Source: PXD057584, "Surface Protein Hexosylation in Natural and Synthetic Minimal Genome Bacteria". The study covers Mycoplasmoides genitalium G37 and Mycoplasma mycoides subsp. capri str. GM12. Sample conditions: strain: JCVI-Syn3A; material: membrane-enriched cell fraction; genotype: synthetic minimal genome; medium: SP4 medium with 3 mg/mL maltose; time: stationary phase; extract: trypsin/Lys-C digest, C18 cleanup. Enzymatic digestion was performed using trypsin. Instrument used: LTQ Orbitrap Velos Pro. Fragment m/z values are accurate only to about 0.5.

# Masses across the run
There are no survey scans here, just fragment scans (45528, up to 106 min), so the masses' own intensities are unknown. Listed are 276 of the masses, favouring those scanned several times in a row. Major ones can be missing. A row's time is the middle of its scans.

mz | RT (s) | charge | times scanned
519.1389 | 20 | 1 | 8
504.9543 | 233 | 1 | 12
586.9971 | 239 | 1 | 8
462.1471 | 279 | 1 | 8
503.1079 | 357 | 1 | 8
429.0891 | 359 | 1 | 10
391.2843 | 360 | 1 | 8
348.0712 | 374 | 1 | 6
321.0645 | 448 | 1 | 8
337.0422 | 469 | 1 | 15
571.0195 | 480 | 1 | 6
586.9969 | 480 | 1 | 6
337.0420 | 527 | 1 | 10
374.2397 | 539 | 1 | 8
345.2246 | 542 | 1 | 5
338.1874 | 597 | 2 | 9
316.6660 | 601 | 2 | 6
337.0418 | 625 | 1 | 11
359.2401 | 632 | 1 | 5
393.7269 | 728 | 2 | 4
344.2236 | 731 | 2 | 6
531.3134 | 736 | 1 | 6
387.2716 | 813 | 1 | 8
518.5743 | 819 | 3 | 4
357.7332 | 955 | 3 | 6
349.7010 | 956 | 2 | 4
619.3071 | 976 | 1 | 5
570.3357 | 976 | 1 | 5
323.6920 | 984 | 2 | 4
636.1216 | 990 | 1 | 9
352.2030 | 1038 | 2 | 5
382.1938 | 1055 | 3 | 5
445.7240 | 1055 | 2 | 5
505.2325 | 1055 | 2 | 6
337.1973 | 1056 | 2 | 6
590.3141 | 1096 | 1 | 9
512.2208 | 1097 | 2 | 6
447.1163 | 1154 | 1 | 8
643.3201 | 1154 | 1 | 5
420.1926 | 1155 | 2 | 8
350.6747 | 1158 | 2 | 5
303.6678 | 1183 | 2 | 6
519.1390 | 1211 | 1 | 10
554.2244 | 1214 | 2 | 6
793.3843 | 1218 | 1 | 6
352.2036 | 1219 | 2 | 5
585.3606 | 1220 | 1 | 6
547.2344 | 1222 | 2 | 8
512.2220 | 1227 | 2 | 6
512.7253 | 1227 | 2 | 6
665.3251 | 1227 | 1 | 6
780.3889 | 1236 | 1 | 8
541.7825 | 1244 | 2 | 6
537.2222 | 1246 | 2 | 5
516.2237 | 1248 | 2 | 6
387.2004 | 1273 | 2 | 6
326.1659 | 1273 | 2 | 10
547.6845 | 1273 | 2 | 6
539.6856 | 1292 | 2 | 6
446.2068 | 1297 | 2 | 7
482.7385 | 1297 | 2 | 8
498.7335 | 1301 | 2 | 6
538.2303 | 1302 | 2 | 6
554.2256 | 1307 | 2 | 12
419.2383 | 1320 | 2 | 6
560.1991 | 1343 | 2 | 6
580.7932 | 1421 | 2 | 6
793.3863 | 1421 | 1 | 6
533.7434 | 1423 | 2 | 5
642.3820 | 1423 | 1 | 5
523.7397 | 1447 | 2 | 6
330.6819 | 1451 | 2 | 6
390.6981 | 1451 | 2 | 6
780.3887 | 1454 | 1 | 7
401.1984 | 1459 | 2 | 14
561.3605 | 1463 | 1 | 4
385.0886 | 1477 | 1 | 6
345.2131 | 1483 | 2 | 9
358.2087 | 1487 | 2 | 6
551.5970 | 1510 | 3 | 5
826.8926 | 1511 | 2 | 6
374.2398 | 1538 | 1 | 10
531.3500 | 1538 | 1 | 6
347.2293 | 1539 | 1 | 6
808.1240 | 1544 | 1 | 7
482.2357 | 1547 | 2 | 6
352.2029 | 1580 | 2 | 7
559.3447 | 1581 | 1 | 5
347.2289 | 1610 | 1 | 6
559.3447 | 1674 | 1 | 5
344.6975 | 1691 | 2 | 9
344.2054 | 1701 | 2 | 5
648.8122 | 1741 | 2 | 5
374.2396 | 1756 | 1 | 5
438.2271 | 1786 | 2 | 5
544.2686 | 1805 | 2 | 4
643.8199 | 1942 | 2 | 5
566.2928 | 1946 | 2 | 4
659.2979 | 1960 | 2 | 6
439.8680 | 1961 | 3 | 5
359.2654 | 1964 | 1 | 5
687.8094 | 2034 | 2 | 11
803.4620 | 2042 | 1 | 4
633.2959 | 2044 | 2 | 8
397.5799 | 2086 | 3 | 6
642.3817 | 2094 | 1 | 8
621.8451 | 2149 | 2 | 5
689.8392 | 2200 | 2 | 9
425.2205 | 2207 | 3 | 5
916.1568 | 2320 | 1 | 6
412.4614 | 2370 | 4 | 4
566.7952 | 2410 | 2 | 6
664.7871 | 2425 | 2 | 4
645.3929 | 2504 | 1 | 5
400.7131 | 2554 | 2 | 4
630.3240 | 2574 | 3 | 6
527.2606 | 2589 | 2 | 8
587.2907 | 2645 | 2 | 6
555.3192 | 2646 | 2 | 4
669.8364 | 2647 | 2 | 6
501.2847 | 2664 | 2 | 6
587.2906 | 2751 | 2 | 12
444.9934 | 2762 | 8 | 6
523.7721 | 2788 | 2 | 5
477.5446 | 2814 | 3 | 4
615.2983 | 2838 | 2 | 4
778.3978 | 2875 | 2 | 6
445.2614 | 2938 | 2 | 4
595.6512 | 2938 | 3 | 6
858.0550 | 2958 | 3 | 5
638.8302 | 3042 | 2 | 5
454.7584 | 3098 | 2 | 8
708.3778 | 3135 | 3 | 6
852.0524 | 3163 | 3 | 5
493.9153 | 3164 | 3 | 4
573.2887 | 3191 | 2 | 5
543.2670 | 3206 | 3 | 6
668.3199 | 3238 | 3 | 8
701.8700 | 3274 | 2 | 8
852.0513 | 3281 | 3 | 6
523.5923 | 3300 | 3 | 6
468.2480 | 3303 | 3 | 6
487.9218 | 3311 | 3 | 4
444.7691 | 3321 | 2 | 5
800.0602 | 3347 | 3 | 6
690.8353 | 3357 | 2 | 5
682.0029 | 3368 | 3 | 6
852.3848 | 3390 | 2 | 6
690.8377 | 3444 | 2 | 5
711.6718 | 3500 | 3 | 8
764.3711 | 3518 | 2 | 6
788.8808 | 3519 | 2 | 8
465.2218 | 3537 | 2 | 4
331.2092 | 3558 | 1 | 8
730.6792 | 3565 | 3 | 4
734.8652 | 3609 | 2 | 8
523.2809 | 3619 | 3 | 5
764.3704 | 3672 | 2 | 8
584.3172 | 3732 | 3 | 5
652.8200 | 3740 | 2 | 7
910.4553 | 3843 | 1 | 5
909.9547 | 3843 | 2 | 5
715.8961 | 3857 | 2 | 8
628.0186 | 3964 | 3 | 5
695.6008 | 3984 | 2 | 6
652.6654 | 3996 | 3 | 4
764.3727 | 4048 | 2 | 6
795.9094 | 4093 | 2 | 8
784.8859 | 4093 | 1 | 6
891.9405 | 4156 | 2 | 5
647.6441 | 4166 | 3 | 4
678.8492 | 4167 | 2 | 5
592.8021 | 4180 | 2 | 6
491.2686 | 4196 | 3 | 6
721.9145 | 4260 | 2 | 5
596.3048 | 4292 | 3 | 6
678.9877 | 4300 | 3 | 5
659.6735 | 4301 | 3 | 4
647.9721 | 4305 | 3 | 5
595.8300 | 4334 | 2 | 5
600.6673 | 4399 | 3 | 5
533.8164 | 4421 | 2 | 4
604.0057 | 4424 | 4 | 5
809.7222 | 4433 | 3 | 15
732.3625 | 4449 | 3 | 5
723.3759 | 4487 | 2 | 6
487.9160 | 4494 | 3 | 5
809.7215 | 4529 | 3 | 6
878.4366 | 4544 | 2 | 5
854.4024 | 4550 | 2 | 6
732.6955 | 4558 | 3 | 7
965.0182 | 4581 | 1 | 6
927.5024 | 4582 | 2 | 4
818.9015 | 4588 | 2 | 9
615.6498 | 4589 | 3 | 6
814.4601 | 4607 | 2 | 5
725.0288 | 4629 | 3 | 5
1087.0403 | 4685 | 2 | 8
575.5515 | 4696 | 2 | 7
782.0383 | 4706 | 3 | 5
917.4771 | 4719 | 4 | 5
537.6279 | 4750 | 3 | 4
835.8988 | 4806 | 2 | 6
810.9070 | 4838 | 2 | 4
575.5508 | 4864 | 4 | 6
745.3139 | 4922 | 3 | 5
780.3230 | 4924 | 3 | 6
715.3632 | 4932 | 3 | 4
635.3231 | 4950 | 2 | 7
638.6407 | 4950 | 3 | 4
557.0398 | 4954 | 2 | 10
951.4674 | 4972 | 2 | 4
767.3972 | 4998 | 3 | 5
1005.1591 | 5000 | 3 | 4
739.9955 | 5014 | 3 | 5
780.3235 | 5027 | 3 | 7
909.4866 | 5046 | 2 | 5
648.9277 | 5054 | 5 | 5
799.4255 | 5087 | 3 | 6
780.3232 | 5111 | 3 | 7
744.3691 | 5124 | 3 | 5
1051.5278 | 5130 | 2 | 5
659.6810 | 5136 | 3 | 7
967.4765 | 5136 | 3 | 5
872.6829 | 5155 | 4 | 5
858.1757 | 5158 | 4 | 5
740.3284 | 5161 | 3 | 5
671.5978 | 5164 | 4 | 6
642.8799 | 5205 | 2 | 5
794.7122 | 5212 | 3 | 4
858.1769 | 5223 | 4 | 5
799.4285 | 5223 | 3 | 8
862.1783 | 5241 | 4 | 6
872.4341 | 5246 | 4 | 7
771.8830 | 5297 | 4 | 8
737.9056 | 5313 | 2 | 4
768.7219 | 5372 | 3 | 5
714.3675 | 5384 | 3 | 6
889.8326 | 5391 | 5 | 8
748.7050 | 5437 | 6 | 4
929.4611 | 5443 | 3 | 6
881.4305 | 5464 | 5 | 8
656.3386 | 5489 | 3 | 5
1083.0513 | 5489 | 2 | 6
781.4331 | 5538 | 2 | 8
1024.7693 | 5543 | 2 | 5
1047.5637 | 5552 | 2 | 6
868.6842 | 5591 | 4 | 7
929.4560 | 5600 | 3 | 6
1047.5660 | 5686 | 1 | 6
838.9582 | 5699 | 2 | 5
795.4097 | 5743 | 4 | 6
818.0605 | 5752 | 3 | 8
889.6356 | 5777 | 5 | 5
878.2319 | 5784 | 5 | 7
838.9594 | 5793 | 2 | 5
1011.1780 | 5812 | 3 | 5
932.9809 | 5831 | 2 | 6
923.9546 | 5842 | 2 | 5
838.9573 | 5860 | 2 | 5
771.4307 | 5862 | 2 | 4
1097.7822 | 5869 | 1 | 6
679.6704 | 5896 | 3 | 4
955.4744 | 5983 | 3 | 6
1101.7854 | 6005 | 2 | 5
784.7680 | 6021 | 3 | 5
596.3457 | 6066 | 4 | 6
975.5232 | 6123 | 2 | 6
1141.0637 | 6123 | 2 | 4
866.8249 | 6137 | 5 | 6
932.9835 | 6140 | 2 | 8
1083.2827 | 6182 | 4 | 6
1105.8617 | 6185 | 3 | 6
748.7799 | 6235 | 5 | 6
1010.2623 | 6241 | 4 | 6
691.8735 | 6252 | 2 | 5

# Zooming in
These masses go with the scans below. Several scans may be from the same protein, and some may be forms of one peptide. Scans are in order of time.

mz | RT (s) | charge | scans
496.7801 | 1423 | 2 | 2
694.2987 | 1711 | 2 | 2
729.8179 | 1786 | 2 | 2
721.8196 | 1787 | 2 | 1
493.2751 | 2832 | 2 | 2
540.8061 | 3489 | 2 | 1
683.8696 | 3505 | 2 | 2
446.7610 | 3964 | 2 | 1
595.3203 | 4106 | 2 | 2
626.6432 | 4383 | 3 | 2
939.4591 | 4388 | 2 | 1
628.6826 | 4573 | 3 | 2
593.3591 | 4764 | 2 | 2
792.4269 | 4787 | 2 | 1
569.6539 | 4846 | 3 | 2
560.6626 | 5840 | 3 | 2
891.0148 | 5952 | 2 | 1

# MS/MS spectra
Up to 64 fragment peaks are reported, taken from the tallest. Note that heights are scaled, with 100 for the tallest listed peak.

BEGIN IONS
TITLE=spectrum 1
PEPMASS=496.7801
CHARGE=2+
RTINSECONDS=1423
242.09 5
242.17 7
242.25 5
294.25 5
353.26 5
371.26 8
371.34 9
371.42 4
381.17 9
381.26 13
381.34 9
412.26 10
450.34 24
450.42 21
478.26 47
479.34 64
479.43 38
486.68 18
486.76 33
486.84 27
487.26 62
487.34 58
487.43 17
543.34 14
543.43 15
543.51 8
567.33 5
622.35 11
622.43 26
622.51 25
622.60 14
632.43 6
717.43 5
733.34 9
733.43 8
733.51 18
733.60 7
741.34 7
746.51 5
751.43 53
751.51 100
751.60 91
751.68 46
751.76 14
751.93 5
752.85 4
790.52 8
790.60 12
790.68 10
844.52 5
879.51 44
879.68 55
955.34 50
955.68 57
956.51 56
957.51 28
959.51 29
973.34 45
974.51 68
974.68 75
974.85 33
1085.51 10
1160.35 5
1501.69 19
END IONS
Top candidate: IKEGDKFR 90%
Annotated peaks: 242.17: b2 | 353.26: b3-18 | 371.34: b3 | 450.34: y3 | 487.34: parent-18^2+ | 543.43: b5 | 622.43: y5 | 733.51: y6-18 | 751.51: y6 | 790.60: a7 | 879.68: y7

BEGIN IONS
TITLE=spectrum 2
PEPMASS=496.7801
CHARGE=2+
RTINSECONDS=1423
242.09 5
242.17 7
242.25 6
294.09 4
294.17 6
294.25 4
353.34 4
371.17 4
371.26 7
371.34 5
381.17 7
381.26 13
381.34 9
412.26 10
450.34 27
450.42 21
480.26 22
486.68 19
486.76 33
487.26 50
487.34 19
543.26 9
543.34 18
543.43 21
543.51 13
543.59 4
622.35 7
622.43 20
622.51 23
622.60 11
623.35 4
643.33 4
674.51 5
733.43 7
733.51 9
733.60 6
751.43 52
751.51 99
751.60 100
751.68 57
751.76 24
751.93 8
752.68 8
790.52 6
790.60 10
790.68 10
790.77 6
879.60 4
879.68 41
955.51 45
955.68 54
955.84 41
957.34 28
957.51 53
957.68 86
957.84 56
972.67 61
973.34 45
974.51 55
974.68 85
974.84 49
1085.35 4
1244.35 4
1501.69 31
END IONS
Same precursor as scan 1 and at about the same time. Recurring here: scan 1's b2, b3, b5, y3, y5, y6 and y7.
Top candidate: IKEGDKFR 90%
Annotated peaks: 242.17: b2 | 353.34: b3-18 | 371.26: b3 | 450.34: y3 | 543.43: b5 | 622.51: y5 | 733.51: y6-18 | 751.60: y6 | 790.68: a7 | 879.68: y7

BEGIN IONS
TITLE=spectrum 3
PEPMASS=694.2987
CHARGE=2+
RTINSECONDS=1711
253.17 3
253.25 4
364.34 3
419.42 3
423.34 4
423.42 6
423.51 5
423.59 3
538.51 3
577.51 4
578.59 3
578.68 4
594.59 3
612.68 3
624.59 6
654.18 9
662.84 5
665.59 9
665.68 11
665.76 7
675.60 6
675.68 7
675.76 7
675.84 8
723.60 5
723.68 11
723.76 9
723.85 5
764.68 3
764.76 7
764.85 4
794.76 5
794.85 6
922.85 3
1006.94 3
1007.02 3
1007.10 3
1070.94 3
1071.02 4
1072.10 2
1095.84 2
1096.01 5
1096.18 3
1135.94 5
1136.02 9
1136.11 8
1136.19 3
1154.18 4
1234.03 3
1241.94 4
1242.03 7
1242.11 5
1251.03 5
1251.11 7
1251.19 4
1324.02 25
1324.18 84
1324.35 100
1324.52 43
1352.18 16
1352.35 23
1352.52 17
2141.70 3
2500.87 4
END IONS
Top candidate: HDENQVAQM(ox)GDK 85% or something else 15%
Annotated peaks: 364.34: b3-18 | 577.51: y5-17 | 594.59: y5 | 624.59: b5 | 665.68: y6 | 723.68: b6 | 764.76: y7 | 794.76: b7 | 922.85: b8 | 1006.94: y9 | 1135.94: y10 | 1241.94: b11

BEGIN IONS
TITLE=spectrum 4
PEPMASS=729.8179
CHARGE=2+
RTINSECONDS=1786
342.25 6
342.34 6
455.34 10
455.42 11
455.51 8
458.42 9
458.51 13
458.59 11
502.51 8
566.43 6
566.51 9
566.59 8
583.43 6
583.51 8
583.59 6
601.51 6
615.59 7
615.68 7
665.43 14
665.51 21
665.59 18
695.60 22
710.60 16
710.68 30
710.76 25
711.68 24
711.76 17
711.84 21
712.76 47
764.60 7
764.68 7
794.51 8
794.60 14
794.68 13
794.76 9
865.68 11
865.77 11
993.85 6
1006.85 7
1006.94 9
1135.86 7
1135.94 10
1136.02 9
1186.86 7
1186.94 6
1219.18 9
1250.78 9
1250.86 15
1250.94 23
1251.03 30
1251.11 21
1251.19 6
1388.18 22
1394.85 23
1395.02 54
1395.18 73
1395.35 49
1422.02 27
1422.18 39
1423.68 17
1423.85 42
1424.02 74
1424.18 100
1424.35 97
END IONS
Compared with scan 3, the neutral mass is about 71.04 Da heavier. Recurring here: that scan's y6, y7, y9 and y10. Shifted by that mass: scan 3's b5 to 695.60 (b6 here), b6 to 794.60 (b7 here), b7 to 865.77 (b8 here), b8 to 993.85 (b9 here).
Top candidate: AHDENQVAQM(ox)GDK 90%
Annotated peaks: 665.51: y6 | 695.60: b6 | 764.60: y7 | 794.60: b7 | 865.77: b8 | 993.85: b9 | 1006.94: y9 | 1135.94: y10 | 1251.03: y11

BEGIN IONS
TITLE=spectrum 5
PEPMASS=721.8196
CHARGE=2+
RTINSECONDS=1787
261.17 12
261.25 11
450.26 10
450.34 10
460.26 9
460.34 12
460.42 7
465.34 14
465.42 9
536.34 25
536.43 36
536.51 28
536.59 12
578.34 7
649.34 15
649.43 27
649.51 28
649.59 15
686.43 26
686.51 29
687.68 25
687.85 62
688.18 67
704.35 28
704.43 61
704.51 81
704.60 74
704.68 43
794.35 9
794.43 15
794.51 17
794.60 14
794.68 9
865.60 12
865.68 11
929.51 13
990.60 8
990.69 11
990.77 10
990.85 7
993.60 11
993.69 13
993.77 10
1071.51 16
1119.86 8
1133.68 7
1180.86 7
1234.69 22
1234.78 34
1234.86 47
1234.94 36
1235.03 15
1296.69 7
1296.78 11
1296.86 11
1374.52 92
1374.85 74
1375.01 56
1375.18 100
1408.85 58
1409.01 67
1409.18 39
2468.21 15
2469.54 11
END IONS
Relative to scan 4, the neutral mass is about 16.00 Da lighter. The peaks in common include that scan's b7, b8 and b9. Moved by the same mass: scan 4's y6 to 649.51, y9 to 990.69, y10 to 1119.86, y11 to 1234.86.
Top candidate: AHDENQVAQMGDK 90%
Annotated peaks: 450.26: y4 | 578.34: y5 | 649.51: y6 | 686.51: y12^2+ | 794.51: b7 | 865.60: b8 | 990.69: y9 | 993.69: b9 | 1119.86: y10 | 1234.86: y11 | 1296.78: b12

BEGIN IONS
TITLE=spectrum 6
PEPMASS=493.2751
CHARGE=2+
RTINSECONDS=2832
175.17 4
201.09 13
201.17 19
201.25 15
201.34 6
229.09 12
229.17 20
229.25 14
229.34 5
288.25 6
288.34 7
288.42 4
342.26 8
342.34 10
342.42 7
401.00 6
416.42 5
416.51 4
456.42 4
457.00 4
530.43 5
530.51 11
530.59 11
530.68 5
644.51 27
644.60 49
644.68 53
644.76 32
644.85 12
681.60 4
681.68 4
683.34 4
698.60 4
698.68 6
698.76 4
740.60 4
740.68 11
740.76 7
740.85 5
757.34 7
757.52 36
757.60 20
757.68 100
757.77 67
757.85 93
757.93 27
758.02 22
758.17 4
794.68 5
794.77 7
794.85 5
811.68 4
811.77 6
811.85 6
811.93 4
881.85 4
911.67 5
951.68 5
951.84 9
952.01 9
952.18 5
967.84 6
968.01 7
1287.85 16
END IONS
Top candidate: DIINNQLR 90%
Annotated peaks: 175.17: y1 | 201.17: a2 | 229.17: b2 | 288.34: y2 | 342.34: b3 | 416.42: y3 | 456.42: b4 | 530.51: y4 | 644.68: y5 | 681.68: b6-17 | 698.68: b6 | 740.68: y6-17 | 757.68: y6 | 794.77: b7-17 | 811.77: b7

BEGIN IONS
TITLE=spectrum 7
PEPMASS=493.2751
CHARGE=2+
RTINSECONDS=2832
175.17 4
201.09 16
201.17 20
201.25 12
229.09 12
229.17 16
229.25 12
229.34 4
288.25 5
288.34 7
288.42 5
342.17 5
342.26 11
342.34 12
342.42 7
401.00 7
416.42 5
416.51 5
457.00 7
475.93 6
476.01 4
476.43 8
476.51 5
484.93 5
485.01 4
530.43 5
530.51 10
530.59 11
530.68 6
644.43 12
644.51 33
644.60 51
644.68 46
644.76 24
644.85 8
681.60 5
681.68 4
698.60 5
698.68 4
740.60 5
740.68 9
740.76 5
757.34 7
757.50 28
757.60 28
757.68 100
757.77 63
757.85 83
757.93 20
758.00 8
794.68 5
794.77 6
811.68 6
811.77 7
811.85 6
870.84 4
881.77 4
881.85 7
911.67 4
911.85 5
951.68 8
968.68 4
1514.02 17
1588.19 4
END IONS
The same precursor as scan 6 and at about the same time. Shared peaks include scan 6's b6, b7, y1, y2, y3, y4, y5 and y6.
Top candidate: DIINNQLR 90%
Annotated peaks: 175.17: y1 | 201.17: a2 | 229.17: b2 | 288.34: y2 | 342.34: b3 | 416.51: y3 | 530.59: y4 | 644.60: y5 | 681.60: b6-17 | 698.60: b6 | 740.68: y6-17 | 757.68: y6 | 794.77: b7-17 | 811.77: b7 | 870.84: y7

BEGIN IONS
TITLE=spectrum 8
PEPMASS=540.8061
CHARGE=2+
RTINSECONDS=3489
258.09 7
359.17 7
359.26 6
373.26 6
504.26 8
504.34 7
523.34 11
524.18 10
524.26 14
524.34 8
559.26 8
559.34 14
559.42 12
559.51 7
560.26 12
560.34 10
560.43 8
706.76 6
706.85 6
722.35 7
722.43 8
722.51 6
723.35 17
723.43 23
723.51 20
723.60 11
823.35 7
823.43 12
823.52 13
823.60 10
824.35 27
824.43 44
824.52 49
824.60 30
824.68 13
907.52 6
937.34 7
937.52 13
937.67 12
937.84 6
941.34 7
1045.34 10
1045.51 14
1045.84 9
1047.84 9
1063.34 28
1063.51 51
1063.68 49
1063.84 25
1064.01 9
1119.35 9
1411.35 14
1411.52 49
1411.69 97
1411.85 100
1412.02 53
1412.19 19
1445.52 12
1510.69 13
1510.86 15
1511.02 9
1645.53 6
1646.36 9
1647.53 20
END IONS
Top candidate: SGITYSVVVR 65% or something else 35%
Annotated peaks: 258.09: b3 | 359.17: b4 | 373.26: y3 | 504.26: b5-18 | 559.34: y5 | 722.43: y6 | 823.52: y7

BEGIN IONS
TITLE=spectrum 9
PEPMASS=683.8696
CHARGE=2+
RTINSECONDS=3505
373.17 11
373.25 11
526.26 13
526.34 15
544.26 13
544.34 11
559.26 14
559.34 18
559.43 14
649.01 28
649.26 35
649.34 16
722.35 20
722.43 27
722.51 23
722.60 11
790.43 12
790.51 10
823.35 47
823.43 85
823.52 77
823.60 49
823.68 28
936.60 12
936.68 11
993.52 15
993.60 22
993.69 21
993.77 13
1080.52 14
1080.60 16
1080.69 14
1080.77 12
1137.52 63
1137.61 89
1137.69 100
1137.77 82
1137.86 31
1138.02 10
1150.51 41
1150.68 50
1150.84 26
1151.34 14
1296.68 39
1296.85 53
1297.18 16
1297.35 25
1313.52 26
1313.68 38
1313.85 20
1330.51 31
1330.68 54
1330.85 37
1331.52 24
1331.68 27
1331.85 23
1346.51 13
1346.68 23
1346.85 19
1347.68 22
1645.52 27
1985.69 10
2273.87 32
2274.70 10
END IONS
Top candidate: TQGSGITYSVVVR 90%
Annotated peaks: 373.17: y3 | 526.34: b6-18 | 544.26: b6 | 559.34: y5 | 722.43: y6 | 790.43: b8-18 | 823.43: y7 | 936.60: y8 | 993.60: y9 | 1080.60: y10 | 1137.69: y11

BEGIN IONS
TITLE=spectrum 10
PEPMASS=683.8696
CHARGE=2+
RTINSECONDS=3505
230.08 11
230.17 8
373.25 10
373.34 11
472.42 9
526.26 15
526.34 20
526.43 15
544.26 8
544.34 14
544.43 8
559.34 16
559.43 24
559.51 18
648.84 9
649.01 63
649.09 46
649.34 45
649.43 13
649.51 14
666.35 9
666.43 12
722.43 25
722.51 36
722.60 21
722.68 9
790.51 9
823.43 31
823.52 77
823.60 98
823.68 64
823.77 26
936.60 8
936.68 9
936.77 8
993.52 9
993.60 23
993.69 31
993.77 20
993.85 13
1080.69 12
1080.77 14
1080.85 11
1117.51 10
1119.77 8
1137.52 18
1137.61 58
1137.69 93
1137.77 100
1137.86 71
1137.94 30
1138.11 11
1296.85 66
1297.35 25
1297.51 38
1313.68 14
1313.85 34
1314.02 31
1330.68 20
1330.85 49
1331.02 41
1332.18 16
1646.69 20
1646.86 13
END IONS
The same precursor as scan 9 and at about the same time. Recurring here: that scan's y3, y5, y6, y7, y8, y9, y10 and y11.
Top candidate: TQGSGITYSVVVR 90%
Annotated peaks: 230.08: b2 | 373.34: y3 | 472.42: y4 | 526.34: b6-18 | 544.34: b6 | 559.43: y5 | 722.51: y6 | 790.51: b8-18 | 823.60: y7 | 936.68: y8 | 993.69: y9 | 1080.77: y10 | 1119.77: y11-18 | 1137.77: y11

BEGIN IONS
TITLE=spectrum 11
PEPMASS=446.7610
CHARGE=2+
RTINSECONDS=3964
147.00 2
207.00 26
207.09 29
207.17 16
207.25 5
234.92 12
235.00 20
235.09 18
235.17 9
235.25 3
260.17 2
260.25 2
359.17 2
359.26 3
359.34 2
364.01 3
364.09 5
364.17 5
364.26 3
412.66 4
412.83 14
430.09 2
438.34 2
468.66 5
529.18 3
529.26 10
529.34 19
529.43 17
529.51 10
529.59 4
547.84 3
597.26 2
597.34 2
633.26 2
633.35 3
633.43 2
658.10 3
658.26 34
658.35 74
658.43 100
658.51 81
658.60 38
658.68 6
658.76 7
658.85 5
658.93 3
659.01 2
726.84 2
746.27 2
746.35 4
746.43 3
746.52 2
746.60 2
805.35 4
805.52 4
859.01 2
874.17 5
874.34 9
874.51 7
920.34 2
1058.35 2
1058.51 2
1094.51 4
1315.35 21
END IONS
Top candidate: SFEGLVIK 98%
Annotated peaks: 207.09: a2 | 235.00: b2 | 260.17: y2 | 359.26: y3 | 364.09: b3 | 529.34: y5 | 633.35: b6 | 658.43: y6 | 746.35: b7 | 805.35: y7

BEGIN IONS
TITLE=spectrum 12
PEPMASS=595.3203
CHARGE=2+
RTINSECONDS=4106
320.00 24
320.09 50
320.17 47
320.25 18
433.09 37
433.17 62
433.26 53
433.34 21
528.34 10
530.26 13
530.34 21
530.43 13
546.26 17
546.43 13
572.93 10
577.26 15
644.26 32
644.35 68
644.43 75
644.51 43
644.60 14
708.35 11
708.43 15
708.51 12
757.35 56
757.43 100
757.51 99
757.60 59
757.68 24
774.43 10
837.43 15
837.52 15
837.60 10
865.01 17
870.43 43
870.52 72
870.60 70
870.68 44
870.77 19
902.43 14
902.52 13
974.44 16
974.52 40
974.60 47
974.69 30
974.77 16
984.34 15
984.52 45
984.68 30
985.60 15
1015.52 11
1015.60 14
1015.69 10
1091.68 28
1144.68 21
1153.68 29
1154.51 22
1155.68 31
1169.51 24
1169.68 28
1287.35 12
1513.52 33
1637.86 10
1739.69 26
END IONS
Compared with scan 6, the neutral mass is about 204.09 Da heavier. The peaks in common include scan 6's y4, y5 and y6. Shifted by that mass: that scan's b2 to 433.17 (b3 here), b3 to 546.26 (b4 here), b6 to 902.43 (b7 here), b7 to 1015.60 (b8 here).
Top candidate: (cam)-FDIINNQLR 80% or something else 20%
Annotated peaks: 320.09: b2 | 433.17: b3 | 528.34: b4-18 | 530.34: y4 | 546.26: b4 | 644.43: y5 | 757.43: y6 | 774.43: b6 | 870.52: y7 | 902.43: b7 | 1015.60: b8

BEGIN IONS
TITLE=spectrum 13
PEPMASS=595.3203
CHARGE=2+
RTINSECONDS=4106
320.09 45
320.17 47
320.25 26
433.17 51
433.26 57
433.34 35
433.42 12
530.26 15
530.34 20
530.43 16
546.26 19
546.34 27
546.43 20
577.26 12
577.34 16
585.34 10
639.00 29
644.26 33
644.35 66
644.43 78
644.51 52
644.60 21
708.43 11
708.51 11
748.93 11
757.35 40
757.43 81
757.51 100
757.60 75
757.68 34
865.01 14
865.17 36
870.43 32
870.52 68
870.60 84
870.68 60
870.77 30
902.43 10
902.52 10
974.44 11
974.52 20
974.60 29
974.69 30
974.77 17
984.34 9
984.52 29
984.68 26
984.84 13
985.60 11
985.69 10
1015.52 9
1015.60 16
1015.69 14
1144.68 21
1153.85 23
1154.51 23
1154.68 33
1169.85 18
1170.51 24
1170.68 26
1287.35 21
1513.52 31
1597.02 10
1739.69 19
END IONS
Relative to scan 6, this peptide measures about 204.09 Da heavier. Shared peaks include that scan's y4, y5 and y6. Moved by the same mass: scan 6's b2 to 433.26 (b3 here), b3 to 546.34 (b4 here), b6 to 902.43 (b7 here), b7 to 1015.60 (b8 here).
Top candidate: (cam)-FDIINNQLR 80% or something else 20%
Annotated peaks: 320.17: b2 | 433.26: b3 | 530.34: y4 | 546.34: b4 | 644.43: y5 | 757.51: y6 | 870.60: y7 | 902.43: b7 | 1015.60: b8

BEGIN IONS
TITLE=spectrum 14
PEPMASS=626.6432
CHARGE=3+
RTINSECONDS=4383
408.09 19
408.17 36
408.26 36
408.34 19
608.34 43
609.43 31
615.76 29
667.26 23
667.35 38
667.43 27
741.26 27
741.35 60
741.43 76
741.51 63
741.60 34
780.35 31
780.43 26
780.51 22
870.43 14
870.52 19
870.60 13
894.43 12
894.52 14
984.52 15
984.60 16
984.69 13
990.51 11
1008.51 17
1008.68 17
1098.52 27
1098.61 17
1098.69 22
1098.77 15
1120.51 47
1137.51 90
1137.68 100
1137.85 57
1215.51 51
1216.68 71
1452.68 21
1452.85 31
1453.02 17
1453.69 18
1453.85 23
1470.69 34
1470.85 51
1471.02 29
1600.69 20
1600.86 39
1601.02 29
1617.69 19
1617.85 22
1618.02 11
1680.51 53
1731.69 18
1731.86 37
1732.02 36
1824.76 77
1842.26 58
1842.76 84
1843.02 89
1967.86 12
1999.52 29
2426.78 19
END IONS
Top candidate: GHGQTSVLNNELGYFNK 99%
Annotated peaks: 408.26: y3 | 667.35: b7 | 741.43: y6 | 780.35: b8 | 870.52: y7 | 894.52: b9 | 984.60: y8 | 990.51: b10-18 | 1008.51: b10 | 1098.52: y9 | 1137.68: b11 | 1452.68: b14-18 | 1470.85: b14 | 1617.85: b15 | 1731.86: b16

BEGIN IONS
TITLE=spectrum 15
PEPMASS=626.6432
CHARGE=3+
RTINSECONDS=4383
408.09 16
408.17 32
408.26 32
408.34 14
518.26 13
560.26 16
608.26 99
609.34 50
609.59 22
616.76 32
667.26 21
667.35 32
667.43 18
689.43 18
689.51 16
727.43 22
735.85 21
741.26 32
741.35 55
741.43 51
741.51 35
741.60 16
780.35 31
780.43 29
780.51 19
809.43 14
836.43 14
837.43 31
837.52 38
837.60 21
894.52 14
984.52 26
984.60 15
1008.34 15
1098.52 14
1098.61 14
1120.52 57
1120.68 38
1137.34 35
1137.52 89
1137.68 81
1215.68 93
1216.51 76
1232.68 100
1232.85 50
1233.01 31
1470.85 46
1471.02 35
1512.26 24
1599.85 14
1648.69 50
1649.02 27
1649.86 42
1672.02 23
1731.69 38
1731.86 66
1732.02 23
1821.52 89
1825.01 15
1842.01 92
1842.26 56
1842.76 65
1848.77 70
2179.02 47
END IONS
Same precursor as scan 14 and at about the same time. Shared peaks include that scan's b10, b11, b14, b16, y3, y6, y8 and y9.
Top candidate: GHGQTSVLNNELGYFNK 99%
Annotated peaks: 408.26: y3 | 560.26: b11-18^2+ | 667.35: b7 | 735.85: b14^2+ | 741.35: y6 | 780.35: b8 | 809.43: b15^2+ | 894.52: b9 | 984.52: y8 | 1008.34: b10 | 1098.61: y9 | 1137.52: b11 | 1470.85: b14 | 1599.85: b15-18 | 1731.86: b16

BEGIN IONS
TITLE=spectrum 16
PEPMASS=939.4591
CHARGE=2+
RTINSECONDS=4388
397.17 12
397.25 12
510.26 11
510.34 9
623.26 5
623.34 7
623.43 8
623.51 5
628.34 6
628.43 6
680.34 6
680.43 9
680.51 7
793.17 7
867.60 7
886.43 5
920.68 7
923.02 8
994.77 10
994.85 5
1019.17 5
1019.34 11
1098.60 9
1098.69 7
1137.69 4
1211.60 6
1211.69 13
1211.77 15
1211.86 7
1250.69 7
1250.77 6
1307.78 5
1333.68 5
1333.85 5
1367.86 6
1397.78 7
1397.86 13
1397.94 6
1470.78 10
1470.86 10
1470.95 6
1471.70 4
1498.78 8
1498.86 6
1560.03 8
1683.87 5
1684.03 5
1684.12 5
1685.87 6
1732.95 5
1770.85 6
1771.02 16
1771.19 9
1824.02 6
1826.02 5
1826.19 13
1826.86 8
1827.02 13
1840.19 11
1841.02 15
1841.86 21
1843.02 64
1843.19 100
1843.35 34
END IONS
The same neutral mass as scan 14, in a different charge state and at about the same time. Recurring here: scan 14's b11, b14 and y9.
Top candidate: GHGQTSVLNNELGYFNK 90%
Annotated peaks: 628.43: y5 | 1098.60: y9 | 1137.69: b11 | 1211.77: y10 | 1250.69: b12 | 1307.78: b13 | 1397.86: y12 | 1470.86: b14 | 1498.78: y13 | 1683.87: y15

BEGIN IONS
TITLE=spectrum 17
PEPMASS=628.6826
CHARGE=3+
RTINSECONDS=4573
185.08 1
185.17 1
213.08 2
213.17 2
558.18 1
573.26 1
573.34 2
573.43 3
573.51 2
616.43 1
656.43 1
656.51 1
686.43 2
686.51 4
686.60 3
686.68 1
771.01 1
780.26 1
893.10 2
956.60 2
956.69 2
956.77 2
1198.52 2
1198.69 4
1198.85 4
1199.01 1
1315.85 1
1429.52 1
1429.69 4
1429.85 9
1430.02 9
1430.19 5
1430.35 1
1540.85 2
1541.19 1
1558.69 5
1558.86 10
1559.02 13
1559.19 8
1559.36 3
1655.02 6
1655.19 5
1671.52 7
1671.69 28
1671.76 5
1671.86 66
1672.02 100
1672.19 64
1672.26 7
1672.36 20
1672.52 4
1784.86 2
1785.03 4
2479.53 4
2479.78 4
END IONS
Top candidate: VIISKDKTTVINGAC(cam)HK 90%
Annotated peaks: 213.17: b2 | 656.43: b6 | 686.51: y6 | 893.10: y16^2+ | 1198.69: b11 | 1559.02: y14 | 1655.02: y15-17 | 1672.02: y15 | 1785.03: y16

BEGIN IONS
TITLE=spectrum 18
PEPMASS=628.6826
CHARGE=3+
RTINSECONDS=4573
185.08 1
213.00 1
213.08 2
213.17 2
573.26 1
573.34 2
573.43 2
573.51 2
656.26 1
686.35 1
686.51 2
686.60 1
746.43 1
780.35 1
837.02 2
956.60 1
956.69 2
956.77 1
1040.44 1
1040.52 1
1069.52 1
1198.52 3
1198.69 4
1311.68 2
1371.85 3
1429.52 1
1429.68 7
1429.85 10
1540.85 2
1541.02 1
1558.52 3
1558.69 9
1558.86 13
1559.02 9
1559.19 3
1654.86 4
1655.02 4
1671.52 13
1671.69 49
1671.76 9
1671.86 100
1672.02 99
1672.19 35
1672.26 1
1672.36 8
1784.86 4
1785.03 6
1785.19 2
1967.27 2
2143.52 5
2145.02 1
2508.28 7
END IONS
The same precursor as scan 17 and at about the same time. The peaks in common include scan 17's b2, b11, y14, y15 and y16.
Top candidate: VIISKDKTTVINGAC(cam)HK 85% or something else 15%
Annotated peaks: 213.08: b2 | 1198.69: b11 | 1540.85: y14-18 | 1558.86: y14 | 1654.86: y15-17 | 1671.86: y15 | 1785.03: y16

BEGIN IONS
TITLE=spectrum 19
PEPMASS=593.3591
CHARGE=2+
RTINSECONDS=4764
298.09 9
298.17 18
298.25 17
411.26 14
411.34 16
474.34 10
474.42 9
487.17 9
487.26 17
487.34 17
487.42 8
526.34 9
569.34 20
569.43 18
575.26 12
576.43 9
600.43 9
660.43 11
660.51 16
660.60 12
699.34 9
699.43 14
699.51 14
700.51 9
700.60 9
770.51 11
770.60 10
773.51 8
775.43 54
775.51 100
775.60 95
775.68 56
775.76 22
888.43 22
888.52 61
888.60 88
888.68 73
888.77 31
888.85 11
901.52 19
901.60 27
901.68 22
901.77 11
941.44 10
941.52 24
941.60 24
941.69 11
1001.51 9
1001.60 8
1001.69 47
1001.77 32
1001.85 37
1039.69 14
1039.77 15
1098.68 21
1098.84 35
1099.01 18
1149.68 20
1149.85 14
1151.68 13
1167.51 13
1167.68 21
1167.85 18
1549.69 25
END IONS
Top candidate: SPIIDSVTLIK 90%
Annotated peaks: 298.17: b3 | 411.34: b4 | 474.34: y4 | 526.34: b5 | 660.51: y6 | 775.51: y7 | 888.60: y8 | 1001.69: y9 | 1039.77: b10 | 1098.84: y10

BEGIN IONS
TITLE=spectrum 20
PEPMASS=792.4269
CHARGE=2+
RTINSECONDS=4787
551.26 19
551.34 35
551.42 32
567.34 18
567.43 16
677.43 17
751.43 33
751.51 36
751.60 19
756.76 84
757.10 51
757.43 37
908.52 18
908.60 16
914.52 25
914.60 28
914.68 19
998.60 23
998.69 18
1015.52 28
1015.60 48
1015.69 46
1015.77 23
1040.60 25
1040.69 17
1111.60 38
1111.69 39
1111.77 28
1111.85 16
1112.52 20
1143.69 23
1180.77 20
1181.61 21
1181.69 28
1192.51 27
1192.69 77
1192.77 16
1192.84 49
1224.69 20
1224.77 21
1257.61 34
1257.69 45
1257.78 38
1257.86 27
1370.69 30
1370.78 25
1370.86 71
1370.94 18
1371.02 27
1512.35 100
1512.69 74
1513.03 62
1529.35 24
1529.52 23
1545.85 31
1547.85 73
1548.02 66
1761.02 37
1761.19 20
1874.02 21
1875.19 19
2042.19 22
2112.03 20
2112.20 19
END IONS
Top candidate: NVINQTYSIGFISK 90%
Annotated peaks: 551.34: y5 | 751.51: y7 | 914.60: y8 | 998.60: y9-17 | 1015.60: y9 | 1143.69: y10 | 1257.69: y11 | 1370.86: y12

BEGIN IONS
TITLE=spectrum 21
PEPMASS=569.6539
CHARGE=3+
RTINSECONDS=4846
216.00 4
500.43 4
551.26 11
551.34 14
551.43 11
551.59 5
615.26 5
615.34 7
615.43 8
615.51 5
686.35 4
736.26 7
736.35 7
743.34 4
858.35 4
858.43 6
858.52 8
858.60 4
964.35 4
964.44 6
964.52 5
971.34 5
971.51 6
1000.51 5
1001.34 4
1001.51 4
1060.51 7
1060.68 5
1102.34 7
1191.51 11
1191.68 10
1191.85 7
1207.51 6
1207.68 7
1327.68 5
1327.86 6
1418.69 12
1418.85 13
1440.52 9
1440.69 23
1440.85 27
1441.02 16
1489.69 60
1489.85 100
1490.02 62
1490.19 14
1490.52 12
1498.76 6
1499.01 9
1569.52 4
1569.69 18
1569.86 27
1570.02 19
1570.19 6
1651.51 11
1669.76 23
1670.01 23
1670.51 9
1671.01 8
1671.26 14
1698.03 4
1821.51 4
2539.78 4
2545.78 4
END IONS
Top candidate: HEILNELDKN(deam)LVIR 80% or something else 20%
Annotated peaks: 500.43: y4 | 551.26: y9^2+ | 615.43: y5 | 736.35: b6 | 743.34: y6 | 858.52: y7 | 964.44: b8 | 971.51: y8 | 1207.68: b10 | 1327.86: y11 | 1440.85: y12 | 1569.86: y13

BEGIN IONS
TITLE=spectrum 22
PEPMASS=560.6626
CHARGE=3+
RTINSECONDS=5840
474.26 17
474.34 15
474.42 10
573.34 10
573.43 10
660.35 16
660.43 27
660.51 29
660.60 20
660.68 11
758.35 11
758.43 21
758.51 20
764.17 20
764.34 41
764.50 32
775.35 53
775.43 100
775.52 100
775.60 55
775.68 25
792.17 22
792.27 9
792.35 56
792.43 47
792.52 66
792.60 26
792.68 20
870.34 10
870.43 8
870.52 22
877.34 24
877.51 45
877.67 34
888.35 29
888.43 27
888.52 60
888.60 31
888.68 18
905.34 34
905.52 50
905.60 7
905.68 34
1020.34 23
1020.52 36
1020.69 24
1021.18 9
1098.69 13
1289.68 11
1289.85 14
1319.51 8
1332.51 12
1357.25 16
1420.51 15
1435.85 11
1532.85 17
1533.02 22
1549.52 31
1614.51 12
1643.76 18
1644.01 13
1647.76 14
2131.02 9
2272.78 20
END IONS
Against scan 19, the neutral mass is about 494.26 Da heavier. The peaks in common include scan 19's y4, y6, y7, y8 and y10. Moved by the same mass: that scan's b3 to 792.52 (b7 here), b4 to 905.52 (b8 here), b5 to 1020.52 (b9 here).
Top candidate: FPLHSPIIDSVTLIK 99%
Annotated peaks: 474.26: y4 | 573.34: y5 | 660.51: y6 | 775.43: y7 | 792.52: b7 | 870.52: y8-18 | 888.52: y8 | 905.52: b8 | 1020.52: b9 | 1098.69: y10 | 1289.68: b12-18 | 1435.85: y13 | 1533.02: y14

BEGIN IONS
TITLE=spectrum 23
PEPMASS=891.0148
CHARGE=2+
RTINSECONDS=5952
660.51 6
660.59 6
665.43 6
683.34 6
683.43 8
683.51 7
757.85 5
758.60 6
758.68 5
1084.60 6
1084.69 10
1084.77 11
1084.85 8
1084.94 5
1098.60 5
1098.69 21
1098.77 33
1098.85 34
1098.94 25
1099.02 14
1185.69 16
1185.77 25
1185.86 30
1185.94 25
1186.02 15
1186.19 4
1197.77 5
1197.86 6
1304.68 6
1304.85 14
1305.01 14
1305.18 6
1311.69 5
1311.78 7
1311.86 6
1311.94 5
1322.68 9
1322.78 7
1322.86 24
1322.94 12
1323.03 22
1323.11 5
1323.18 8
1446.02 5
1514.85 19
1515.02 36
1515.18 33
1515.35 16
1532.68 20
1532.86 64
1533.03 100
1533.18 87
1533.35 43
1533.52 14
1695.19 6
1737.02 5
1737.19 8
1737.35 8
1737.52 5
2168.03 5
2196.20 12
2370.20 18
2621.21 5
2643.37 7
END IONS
Relative to scan 22, the neutral mass is about 101.05 Da heavier. Recurring here: that scan's y6, y10 and y14.
Top candidate: TFPLHSPIIDSVTLIK 90%
Annotated peaks: 660.51: y6 | 665.43: b6-18 | 683.43: b6 | 758.60: y7-17 | 1098.85: y10 | 1185.86: y11 | 1305.01: y12-18 | 1322.86: y12 | 1515.02: y14-18 | 1533.03: y14

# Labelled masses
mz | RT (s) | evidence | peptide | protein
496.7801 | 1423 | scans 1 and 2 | IKEGDKFR | a variant or close relative of rplS
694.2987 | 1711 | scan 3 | HDENQVAQM(ox)GDK | rpsQ
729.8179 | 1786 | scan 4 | AHDENQVAQM(ox)GDK | rpsQ
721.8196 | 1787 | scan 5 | AHDENQVAQMGDK | rpsQ
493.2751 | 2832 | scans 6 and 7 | DIINNQLR | rplS
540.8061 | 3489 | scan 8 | SGITYSVVVR (uncertain) | rplS, if the peptide is right
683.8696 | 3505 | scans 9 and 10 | TQGSGITYSVVVR | rplS
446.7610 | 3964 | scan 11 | SFEGLVIK | rplS
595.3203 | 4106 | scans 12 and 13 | (cam)-FDIINNQLR (uncertain) | rplS, if the peptide is right
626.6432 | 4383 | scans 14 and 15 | GHGQTSVLNNELGYFNK | Prolyl oligopeptidase family protein (A0AAE2EIR5)
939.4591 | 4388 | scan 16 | GHGQTSVLNNELGYFNK | Prolyl oligopeptidase family protein (A0AAE2EIR5)
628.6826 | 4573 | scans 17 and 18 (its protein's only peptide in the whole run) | VIISKDKTTVINGAC(cam)HK | groEL (rests on one peptide)
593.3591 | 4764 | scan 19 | SPIIDSVTLIK | rplS
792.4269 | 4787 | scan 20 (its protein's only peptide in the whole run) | NVINQTYSIGFISK | PBP superfamily domain protein (A0AAE2EJI9) (rests on one peptide)
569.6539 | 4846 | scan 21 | HEILNELDKN(deam)LVIR (uncertain) | Prolyl oligopeptidase family protein (A0AAE2EIR5), if the peptide is right
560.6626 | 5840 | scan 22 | FPLHSPIIDSVTLIK | rplS
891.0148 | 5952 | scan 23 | TFPLHSPIIDSVTLIK | rplS

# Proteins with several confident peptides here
- Scans 1, 2, 6, 7, 9, 10, 11, 19, 22 and 23: 7 peptides of Large ribosomal subunit protein bL19 (rplS, Q6MTI0, Mycoplasma mycoides) or of its close relatives. Scans 8, 12 and 13 may belong here too.
- Scans 3, 4 and 5: 2 peptides of Small ribosomal subunit protein uS17 (rpsQ, Q6MSN4, Mycoplasma mycoides). These scans cover residues 47-59 of its 85 residues.